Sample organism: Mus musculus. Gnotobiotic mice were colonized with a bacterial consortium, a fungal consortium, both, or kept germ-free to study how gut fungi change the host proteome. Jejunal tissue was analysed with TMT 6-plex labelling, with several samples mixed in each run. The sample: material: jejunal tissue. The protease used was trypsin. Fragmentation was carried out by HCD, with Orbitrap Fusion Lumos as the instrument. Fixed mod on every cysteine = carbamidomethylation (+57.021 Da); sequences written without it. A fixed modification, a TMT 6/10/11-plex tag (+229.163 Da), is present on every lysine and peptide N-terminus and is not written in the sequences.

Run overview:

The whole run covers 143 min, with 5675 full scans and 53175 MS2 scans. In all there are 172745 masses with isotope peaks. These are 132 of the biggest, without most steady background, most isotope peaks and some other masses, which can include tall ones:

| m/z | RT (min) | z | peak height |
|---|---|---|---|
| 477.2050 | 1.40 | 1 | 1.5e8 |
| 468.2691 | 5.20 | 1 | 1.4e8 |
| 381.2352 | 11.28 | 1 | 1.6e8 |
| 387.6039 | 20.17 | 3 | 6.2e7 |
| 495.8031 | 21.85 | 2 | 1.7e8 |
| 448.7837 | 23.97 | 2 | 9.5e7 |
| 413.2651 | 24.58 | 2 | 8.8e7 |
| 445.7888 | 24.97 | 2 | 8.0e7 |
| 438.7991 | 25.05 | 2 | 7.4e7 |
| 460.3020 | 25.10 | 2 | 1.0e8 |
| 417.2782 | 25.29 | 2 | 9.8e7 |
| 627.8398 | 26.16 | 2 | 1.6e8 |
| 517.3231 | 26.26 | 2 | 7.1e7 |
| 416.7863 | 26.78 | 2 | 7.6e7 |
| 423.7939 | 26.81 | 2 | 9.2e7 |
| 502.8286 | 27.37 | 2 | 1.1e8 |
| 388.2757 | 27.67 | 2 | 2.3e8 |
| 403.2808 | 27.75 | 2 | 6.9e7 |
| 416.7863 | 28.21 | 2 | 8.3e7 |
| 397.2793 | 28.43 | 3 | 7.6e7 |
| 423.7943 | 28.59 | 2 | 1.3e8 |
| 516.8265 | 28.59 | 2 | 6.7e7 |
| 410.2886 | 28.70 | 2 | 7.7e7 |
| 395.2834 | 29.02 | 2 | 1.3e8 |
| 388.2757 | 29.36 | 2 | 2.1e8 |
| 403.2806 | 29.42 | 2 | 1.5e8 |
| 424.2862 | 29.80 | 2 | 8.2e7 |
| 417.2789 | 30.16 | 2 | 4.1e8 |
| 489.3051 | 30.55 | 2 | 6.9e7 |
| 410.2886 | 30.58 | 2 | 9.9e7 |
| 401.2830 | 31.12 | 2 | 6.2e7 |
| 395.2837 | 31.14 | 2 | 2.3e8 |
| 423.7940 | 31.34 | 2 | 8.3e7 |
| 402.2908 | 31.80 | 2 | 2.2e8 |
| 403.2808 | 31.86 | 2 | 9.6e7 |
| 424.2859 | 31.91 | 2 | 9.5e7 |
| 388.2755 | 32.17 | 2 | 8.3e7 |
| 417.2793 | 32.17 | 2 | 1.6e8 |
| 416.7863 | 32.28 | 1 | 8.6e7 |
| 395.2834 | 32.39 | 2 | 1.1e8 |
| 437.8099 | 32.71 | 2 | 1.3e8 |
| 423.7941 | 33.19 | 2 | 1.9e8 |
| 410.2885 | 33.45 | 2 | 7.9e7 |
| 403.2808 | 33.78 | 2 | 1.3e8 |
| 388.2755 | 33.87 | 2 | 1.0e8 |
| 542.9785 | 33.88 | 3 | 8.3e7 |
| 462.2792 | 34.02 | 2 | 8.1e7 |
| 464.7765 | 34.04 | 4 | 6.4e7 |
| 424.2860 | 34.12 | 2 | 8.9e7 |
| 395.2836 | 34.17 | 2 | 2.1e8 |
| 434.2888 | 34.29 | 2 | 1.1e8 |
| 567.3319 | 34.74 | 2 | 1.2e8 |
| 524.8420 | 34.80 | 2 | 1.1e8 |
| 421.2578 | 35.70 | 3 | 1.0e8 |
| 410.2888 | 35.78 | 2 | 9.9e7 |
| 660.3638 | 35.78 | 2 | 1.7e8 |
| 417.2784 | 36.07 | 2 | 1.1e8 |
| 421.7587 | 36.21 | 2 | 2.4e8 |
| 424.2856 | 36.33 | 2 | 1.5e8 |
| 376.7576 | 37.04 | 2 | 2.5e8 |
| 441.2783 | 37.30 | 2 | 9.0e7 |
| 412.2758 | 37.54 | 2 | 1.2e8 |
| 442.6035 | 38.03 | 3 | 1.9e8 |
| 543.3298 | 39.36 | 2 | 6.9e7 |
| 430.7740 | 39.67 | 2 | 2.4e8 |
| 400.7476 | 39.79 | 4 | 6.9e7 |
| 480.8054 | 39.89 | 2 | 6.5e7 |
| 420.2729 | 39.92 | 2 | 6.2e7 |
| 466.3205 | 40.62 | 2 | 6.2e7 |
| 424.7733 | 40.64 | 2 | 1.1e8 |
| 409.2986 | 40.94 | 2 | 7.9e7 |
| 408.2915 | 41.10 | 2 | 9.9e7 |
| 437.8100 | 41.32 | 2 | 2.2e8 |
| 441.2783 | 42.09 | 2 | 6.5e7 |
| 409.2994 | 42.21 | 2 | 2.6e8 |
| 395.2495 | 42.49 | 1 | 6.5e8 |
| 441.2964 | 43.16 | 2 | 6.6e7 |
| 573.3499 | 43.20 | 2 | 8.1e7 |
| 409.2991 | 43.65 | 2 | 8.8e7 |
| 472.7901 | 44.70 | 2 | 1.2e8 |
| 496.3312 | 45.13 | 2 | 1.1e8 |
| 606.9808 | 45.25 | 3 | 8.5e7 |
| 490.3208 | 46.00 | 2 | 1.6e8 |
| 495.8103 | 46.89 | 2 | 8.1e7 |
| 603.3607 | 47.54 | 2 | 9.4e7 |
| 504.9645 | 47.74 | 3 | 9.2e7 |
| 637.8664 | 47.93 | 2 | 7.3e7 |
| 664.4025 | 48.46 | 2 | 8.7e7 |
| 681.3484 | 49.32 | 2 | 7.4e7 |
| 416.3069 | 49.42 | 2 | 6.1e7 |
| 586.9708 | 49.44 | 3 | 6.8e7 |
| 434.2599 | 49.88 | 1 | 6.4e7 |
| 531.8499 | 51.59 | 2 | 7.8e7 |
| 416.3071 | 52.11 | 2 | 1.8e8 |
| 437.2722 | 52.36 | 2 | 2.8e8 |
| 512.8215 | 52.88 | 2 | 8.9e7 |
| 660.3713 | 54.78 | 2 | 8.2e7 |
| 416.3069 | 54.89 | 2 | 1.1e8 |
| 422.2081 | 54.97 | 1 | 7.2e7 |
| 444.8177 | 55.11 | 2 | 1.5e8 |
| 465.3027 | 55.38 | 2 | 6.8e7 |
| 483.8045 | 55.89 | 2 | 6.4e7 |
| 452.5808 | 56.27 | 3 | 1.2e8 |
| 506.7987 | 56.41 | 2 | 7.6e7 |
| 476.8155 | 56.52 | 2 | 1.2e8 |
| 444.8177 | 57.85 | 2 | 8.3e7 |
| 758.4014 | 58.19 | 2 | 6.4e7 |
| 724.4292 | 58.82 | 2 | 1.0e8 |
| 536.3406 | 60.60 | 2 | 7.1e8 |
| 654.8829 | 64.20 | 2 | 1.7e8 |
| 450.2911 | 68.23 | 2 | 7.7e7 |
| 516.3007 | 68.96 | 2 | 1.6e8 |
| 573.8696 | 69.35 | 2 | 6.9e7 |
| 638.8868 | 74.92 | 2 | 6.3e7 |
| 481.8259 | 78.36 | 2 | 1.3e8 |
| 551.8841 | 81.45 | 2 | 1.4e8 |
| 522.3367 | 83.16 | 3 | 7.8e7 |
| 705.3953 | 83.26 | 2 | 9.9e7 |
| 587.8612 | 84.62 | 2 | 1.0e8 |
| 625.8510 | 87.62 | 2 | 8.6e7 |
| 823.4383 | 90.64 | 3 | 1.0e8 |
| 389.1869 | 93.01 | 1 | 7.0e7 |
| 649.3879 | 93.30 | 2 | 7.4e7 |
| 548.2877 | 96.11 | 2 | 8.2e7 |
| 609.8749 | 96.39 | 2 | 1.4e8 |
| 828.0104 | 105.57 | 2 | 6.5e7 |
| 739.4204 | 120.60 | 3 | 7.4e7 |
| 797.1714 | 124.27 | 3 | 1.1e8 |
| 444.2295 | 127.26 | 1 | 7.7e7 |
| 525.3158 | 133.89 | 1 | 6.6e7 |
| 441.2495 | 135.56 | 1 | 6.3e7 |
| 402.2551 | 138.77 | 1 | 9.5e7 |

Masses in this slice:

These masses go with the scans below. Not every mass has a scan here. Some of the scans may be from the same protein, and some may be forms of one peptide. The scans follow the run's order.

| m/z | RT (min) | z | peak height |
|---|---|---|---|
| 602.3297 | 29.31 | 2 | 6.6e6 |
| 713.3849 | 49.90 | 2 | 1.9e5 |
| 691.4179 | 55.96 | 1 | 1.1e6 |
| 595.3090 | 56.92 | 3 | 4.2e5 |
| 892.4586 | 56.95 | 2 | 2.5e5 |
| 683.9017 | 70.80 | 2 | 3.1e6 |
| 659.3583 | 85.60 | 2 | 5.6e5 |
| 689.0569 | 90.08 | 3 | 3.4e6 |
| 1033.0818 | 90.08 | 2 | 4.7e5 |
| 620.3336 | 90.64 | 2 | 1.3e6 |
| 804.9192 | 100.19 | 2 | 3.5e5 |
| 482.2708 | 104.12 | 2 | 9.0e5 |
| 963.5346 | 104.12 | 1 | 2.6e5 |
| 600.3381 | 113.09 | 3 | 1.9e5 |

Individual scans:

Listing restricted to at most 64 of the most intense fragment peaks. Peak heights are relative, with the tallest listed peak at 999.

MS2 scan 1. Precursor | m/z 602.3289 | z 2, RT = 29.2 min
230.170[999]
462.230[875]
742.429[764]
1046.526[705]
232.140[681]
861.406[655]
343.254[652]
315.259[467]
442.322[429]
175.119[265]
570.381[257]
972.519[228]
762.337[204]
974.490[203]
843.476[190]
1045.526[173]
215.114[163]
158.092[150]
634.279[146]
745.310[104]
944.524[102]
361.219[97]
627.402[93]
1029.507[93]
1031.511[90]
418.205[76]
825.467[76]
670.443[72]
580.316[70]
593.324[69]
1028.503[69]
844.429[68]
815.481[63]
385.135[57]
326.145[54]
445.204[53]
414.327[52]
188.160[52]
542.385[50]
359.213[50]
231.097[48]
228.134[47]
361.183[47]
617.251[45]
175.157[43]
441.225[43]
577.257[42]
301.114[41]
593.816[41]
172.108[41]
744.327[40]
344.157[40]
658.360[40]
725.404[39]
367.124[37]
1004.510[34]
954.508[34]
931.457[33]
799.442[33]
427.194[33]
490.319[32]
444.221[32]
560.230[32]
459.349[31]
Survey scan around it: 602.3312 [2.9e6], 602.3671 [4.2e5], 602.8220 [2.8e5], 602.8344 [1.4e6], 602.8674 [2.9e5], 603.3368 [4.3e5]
Best candidate: IVQGDTEGR (almost certain, 99%)
Protein: Cadherin-17 (Cdh17, Q9R100)
Peak annotations: 230.170 intact tag; 462.230 y4; 742.429 b5; 232.140 y2; 861.406 y8; 343.254 b1; 315.259 a1; 442.322 b2; 175.119 y1; 570.381 b3; 972.519 b7; 762.337 y7; 843.476 b6; 215.114 y2-NH3; 158.092 y1-NH3; 634.279 y6; 745.310 y7-NH3; 944.524 a7; 627.402 b4; 825.467 b6-H2O; 593.324 precursor-H2O 2+; 815.481 a6; 445.204 y4-NH3; 414.327 a2; 542.385 a3; 231.097 internal TE; 228.134 internal VQ; 361.183 y3; 617.251 y6-NH3; 577.257 y5; 301.114 internal QGD; 593.816 precursor-NH3 2+; 744.327 y7-H2O; 344.157 y3-NH3; 725.404 b5-NH3; 954.508 b7-H2O; 444.221 y4-H2O; 560.230 y5-NH3
Likely co-fragmented peptide: EVAEADSVR (2+, m/z 602.82): 361.219 y3; 658.360 b4; 844.429 b6; 931.457 b7

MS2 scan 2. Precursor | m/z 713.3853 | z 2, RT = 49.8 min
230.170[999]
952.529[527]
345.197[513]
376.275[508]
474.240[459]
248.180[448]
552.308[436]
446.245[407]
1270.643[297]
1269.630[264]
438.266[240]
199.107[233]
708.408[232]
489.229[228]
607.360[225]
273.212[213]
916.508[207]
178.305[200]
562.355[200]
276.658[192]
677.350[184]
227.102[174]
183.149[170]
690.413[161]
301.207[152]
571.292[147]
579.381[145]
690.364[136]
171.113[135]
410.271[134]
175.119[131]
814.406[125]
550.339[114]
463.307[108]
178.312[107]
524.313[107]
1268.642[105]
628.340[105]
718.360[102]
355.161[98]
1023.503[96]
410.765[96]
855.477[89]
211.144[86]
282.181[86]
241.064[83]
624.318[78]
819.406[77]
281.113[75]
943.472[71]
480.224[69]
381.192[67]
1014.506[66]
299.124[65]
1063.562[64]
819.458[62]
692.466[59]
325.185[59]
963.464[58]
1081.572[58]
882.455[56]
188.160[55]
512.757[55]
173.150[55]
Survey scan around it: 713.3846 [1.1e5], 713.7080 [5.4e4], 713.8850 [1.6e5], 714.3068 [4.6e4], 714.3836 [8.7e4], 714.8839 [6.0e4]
Best candidate: DEPFTGSSK (almost certain, 99%)
Protein: Cadherin-17 (Cdh17, Q9R100)
Peak annotations: 230.170 intact tag; 952.529 y7; 345.197 b1; 376.275 y1; 474.240 b2; 446.245 a2; 708.408 y5; 607.360 y4; 571.292 b3; 690.364 a4; 550.339 y3; 463.307 y2; 718.360 b4; 855.477 y6; 819.406 b5; 1063.562 y8-H2O; 963.464 b7; 1081.572 y8

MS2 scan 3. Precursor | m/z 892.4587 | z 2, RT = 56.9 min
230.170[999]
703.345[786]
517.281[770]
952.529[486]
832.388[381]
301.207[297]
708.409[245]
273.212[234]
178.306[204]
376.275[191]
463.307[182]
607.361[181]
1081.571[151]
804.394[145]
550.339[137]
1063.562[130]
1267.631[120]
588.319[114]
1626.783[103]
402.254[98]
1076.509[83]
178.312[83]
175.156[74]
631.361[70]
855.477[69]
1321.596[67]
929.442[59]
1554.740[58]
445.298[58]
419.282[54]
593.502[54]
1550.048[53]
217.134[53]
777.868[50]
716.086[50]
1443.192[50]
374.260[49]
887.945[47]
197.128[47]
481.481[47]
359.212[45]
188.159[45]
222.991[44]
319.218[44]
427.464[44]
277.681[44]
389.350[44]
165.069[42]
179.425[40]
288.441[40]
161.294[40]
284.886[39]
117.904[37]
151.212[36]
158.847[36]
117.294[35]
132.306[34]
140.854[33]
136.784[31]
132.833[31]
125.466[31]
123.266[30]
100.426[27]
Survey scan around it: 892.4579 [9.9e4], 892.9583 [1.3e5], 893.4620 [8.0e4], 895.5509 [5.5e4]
Relative to scan 2, this peptide measures about 358.15 Da heavier. The peaks in common include scan 2's y1, y2, y3, y4, y5, y6, y7 and y8. Shifted by that mass: that scan's b1 to 703.345 (b5 here), b2 to 832.388 (b6 here), b3 to 929.442 (b7 here), b4 to 1076.509 (b8 here).
Best candidate: ATDADEPFTGSSK (almost certain, 99%)
Protein: Cadherin-17 (Cdh17, Q9R100)
Peak annotations: 230.170 intact tag; 703.345 b5; 517.281 b3; 952.529 y7; 832.388 b6; 301.207 b1; 708.409 y5; 273.212 a1; 376.275 y1; 463.307 y2; 607.361 y4; 1081.571 y8; 804.394 a6; 550.339 y3; 1063.562 y8-H2O; 1267.631 y10; 588.319 b4; 402.254 b2; 1076.509 b8; 855.477 y6; 929.442 b7; 445.298 y2-H2O; 374.260 a2

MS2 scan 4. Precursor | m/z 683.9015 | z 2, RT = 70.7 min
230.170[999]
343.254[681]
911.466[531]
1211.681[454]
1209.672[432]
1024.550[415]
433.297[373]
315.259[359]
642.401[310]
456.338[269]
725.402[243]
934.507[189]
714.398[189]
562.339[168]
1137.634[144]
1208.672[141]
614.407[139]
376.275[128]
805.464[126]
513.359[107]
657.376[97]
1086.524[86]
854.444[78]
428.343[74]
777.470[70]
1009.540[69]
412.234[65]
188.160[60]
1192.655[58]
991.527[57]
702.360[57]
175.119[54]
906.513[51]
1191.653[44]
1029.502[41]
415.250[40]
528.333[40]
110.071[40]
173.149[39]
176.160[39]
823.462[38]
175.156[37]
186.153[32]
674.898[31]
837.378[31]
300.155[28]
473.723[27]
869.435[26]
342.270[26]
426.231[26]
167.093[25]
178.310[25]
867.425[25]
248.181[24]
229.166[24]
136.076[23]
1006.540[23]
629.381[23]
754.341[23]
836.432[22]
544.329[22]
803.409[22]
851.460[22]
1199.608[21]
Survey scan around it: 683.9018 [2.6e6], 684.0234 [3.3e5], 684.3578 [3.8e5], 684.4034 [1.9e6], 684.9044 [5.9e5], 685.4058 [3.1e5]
Best candidate: LIGEYEGK (almost certain, 99%)
Protein: Cadherin-17 (Cdh17, Q9R100)
Peak annotations: 230.170 intact tag; 343.254 b1; 911.466 y6; 1024.550 y7; 433.297 y2; 315.259 a1; 642.401 b4; 456.338 b2; 725.402 y4; 934.507 b6; 562.339 y3; 614.407 a4; 376.275 y1; 805.464 b5; 513.359 b3; 854.444 y5; 428.343 a2; 777.470 a5; 991.527 b7; 906.513 a6; 674.898 precursor-H2O 2+; 300.155 internal IGE; 136.076 Y immonium; 1006.540 y7-H2O; 836.432 y5-H2O; 544.329 y3-H2O

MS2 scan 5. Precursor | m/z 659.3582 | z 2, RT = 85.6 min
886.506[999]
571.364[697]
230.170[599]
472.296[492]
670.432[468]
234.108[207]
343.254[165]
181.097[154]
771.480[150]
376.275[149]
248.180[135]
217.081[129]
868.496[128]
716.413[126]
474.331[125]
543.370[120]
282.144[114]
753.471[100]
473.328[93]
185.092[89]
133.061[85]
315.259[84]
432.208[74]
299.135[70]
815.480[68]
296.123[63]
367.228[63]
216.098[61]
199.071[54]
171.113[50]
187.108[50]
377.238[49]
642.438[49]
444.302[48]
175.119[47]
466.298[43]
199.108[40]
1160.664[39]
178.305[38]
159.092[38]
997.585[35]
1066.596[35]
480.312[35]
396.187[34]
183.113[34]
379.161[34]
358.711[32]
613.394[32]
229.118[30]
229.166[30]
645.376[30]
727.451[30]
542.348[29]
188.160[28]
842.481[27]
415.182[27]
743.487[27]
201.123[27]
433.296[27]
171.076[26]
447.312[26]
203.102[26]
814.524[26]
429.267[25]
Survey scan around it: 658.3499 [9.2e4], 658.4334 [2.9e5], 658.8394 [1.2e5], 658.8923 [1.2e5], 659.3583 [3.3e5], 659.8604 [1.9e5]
Best candidate: LEVVTDPTTN (almost certain, 99%)
Protein: Cadherin-17 (Cdh17, Q9R100)
Peak annotations: 886.506 b6; 571.364 b3; 230.170 intact tag; 472.296 b2; 670.432 b4; 234.108 y2; 343.254 b1; 181.097 internal PT-H2O; 771.480 b5; 217.081 y2-NH3; 868.496 b6-H2O; 543.370 a3; 753.471 b5-H2O; 185.092 internal TT-H2O; 133.061 y1; 315.259 a1; 432.208 y4; 216.098 y2-H2O; 171.113 internal PT-CO; 642.438 a4; 444.302 a2; 199.108 internal PT; 1066.596 b8-H2O; 183.113 internal VT-H2O; 229.118 internal EV; 415.182 y4-NH3; 743.487 a5; 201.123 internal VT; 203.102 internal TT

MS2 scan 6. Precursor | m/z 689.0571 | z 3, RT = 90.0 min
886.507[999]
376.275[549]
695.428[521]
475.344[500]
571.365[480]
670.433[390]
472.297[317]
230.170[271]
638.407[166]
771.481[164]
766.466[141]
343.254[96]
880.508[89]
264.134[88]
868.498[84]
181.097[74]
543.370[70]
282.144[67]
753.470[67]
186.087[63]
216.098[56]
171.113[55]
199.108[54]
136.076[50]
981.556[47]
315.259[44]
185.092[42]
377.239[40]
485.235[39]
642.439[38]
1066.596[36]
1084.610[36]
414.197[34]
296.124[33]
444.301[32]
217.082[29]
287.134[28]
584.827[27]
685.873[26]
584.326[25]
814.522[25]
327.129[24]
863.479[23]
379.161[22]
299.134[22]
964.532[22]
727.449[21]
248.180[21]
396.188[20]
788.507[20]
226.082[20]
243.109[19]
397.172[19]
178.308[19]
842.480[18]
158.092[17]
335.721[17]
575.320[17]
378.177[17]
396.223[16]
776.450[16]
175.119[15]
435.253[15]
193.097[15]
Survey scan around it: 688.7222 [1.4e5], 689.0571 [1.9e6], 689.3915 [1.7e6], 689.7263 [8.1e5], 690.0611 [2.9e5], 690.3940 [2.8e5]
Relative to scan 5, the neutral mass is about 747.45 Da heavier. The peaks in common include that scan's b1, b2, b3, b4, b5 and b6. Shifted by that mass: scan 5's y1 to 880.508 (y6 here), y2 to 981.556 (y7 here).
Best candidate: LEVVTDPTTNAGYVK (almost certain, 99%)
Protein: Cadherin-17 (Cdh17, Q9R100)
Peak annotations: 886.507 b6; 376.275 y1; 695.428 y4; 475.344 y2; 571.365 b3; 670.433 b4; 472.297 b2; 230.170 intact tag; 638.407 y3; 771.481 b5; 766.466 y5; 343.254 b1; 880.508 y6; 868.498 b6-H2O; 181.097 internal PT-H2O; 543.370 a3; 753.470 b5-H2O; 186.087 internal NA; 216.098 internal TN; 171.113 internal PT-CO; 199.108 internal PT; 136.076 Y immonium; 981.556 y7; 315.259 a1; 485.235 internal PTTNA; 642.439 a4; 1066.596 b8-H2O; 1084.610 b8; 414.197 internal PTTN; 444.301 a2; 217.082 internal TD; 287.134 internal TNA; 863.479 y6-NH3; 964.532 y7-NH3; 243.109 internal NAG; 158.092 internal NA-CO

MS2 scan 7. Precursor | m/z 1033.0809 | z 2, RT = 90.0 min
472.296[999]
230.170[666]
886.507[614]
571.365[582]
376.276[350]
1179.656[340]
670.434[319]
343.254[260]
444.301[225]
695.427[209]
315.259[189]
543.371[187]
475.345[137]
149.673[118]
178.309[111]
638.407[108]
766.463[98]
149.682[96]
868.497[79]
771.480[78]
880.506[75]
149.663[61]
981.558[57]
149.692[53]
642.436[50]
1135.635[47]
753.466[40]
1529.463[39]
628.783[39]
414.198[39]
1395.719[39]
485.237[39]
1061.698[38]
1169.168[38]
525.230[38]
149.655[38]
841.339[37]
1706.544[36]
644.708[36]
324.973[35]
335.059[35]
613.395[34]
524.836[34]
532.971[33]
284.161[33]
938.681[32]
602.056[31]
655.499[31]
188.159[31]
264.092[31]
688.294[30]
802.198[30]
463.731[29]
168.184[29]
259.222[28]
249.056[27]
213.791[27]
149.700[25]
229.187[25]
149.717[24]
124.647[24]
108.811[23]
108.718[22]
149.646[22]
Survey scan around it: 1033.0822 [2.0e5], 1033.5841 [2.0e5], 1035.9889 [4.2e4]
The same neutral mass as scan 6, in a different charge state and at about the same time. The peaks in common include scan 6's b6, y1, y2, y3, y4, y5, y6 and y7.
Best candidate: LEVVTDPTTNAGYVK (almost certain, 99%)
Protein: Cadherin-17 (Cdh17, Q9R100)
Peak annotations: 472.296 b2; 230.170 intact tag; 886.507 b6; 571.365 b3; 376.276 y1; 1179.656 y9; 670.434 b4; 343.254 b1; 444.301 a2; 695.427 y4; 315.259 a1; 543.371 a3; 475.345 y2; 638.407 y3; 766.463 y5; 868.497 b6-H2O; 771.480 b5; 880.506 y6; 981.558 y7; 642.436 a4; 753.466 b5-H2O; 414.198 internal PTTN; 1395.719 y11; 485.237 internal PTTNA

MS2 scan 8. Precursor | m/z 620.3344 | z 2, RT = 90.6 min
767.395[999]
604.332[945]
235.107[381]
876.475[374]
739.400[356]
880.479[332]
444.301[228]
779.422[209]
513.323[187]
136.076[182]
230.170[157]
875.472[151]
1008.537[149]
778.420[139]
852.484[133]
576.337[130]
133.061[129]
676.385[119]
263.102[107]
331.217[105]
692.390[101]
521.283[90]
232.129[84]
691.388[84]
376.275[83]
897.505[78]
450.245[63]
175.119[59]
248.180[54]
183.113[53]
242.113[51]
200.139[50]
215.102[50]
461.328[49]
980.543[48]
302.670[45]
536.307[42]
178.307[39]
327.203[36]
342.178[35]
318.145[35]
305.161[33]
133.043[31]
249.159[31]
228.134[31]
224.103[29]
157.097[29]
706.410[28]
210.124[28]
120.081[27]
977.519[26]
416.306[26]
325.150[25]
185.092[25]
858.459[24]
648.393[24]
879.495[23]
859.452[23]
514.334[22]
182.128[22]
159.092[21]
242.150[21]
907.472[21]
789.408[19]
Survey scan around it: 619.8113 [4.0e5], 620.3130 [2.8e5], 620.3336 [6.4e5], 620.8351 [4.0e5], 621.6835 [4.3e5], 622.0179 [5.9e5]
Best candidate: TLCYIQVN (almost certain, 99%)
Protein: Cadherin-17 (Cdh17, Q9R100)
Peak annotations: 767.395 b4; 604.332 b3; 739.400 a4; 880.479 b5; 444.301 b2; 136.076 Y immonium; 230.170 intact tag; 1008.537 b6; 852.484 a5; 576.337 a3; 133.061 y1; 331.217 b1; 232.129 y2; 200.139 internal QV-CO; 215.102 y2-NH3; 980.543 a6; 342.178 y3-H2O; 133.043 C(cam) immonium; 228.134 internal QV; 416.306 a2; 242.150 internal IQ

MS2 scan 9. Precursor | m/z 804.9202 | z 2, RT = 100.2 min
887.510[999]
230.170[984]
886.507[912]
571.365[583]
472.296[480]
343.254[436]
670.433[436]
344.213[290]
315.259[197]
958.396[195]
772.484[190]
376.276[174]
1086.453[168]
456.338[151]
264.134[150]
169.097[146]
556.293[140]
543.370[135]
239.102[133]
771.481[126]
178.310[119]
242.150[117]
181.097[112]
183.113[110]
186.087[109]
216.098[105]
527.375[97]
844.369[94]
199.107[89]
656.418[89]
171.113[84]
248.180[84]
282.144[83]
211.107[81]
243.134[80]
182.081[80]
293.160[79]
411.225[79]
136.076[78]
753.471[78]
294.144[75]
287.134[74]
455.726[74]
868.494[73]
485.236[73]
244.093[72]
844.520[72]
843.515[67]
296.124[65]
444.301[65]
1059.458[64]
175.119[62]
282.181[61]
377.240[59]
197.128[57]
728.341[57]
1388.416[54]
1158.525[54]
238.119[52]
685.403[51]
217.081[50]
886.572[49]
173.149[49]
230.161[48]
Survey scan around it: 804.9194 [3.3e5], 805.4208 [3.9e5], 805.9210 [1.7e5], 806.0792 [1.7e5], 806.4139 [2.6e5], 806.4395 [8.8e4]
Compared with scan 5, the neutral mass is about 291.12 Da heavier. The peaks in common include scan 5's b1, b2, b3, b4, b5 and b6.
Best candidate: LEVVTDPTTNAGY (almost certain, 99%)
Protein: Cadherin-17 (Cdh17, Q9R100)
Peak annotations: 887.510 b6 isotope; 230.170 intact tag; 886.507 b6; 571.365 b3; 472.296 b2; 343.254 b1; 670.433 b4; 315.259 a1; 543.370 a3; 239.102 y2; 771.481 b5; 182.081 y1; 136.076 Y immonium; 753.471 b5-H2O; 287.134 internal TNA; 868.494 b6-H2O; 485.236 internal PTTNA; 444.301 a2

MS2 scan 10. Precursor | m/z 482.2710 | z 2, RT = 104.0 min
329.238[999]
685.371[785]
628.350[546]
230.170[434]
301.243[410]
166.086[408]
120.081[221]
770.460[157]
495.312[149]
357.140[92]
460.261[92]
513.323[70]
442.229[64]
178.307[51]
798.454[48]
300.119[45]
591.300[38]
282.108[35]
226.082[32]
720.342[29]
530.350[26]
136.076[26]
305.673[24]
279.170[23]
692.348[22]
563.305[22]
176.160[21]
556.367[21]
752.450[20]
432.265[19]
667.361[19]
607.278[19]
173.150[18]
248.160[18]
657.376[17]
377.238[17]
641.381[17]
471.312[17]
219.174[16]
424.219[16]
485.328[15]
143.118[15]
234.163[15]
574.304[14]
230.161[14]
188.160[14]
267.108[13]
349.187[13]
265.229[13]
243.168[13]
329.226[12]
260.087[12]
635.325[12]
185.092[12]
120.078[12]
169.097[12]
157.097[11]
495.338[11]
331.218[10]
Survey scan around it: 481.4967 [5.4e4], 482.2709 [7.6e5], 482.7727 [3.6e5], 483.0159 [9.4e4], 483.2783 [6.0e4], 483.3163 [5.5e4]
Best candidate: VPSDGLF (highly likely, 90%)
Protein: Cadherin-17 (Cdh17, Q9R100)
Peak annotations: 329.238 b1; 685.371 b5; 628.350 b4; 230.170 intact tag; 301.243 a1; 166.086 y1; 120.081 F immonium; 770.460 a6; 495.312 b3-H2O; 357.140 internal PSDG; 513.323 b3; 798.454 b6; 300.119 internal PSD; 282.108 internal PSD-H2O; 279.170 y2; 667.361 b5-H2O; 657.376 a5; 485.328 a3; 260.087 internal SDG; 185.092 internal PS; 157.097 internal PS-CO

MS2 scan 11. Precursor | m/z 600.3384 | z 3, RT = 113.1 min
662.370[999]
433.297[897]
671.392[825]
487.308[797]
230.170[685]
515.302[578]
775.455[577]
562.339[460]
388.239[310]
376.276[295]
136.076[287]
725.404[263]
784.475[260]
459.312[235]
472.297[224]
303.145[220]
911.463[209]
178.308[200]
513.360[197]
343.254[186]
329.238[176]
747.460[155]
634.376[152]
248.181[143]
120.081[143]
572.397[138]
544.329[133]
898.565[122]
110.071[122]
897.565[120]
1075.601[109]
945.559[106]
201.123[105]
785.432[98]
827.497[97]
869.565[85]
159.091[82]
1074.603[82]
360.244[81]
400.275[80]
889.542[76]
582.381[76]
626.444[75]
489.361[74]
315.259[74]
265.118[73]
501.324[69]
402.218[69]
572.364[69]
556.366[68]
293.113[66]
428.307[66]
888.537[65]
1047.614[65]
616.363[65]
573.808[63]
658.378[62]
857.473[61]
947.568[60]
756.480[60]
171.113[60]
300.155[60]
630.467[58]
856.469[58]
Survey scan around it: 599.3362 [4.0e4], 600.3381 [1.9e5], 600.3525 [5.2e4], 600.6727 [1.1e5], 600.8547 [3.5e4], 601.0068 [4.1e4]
Against scan 4, this peptide measures about 432.20 Da heavier. Recurring here: scan 4's y1, y2, y3, y4 and y6. Moved by the same mass: scan 4's b1 to 775.455 (b5 here), b2 to 888.537 (b6 here), b3 to 945.559 (b7 here), b4 to 1074.603 (b8 here).
Best candidate: DGLFLIGEYEGK (almost certain, 99%)
Protein: Cadherin-17 (Cdh17, Q9R100)
Peak annotations: 662.370 b4; 433.297 y2; 487.308 a3; 230.170 intact tag; 515.302 b3; 775.455 b5; 562.339 y3; 376.276 y1; 136.076 Y immonium; 725.404 y4; 911.463 y6; 747.460 a5; 634.376 a4; 120.081 F immonium; 544.329 y3-H2O; 1075.601 b8 isotope; 945.559 b7; 1074.603 b8; 265.118 internal EY-CO; 402.218 b2; 293.113 internal EY; 888.537 b6; 171.113 internal GL; 300.155 internal IGE

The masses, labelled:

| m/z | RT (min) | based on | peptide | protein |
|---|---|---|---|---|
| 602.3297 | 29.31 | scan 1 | IVQGDTEGR | Cdh17 |
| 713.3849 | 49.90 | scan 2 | DEPFTGSSK | Cdh17 |
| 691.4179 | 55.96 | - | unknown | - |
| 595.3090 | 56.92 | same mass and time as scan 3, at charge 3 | ATDADEPFTGSSK | Cdh17 |
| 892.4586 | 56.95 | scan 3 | ATDADEPFTGSSK | Cdh17 |
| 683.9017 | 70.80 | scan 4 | LIGEYEGK | Cdh17 |
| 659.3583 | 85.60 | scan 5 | LEVVTDPTTN | Cdh17 |
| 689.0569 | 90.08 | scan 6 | LEVVTDPTTNAGYVK | Cdh17 |
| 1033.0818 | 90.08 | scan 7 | LEVVTDPTTNAGYVK | Cdh17 |
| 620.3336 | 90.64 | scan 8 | TLCYIQVN | Cdh17 |
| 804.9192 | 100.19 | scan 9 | LEVVTDPTTNAGY | Cdh17 |
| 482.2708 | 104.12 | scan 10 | VPSDGLF | Cdh17 |
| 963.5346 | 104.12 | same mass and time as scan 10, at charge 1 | VPSDGLF | Cdh17 |
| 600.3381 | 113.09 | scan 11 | DGLFLIGEYEGK | Cdh17 |

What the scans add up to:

- Scans 1, 2, 3, 4, 5, 6, 7, 8, 9, 10 and 11: 10 peptides of Cadherin-17 (Cdh17, Q9R100). These scans cover residues 387-401, 430-437, 473-485 and 490-513 of its 827 residues.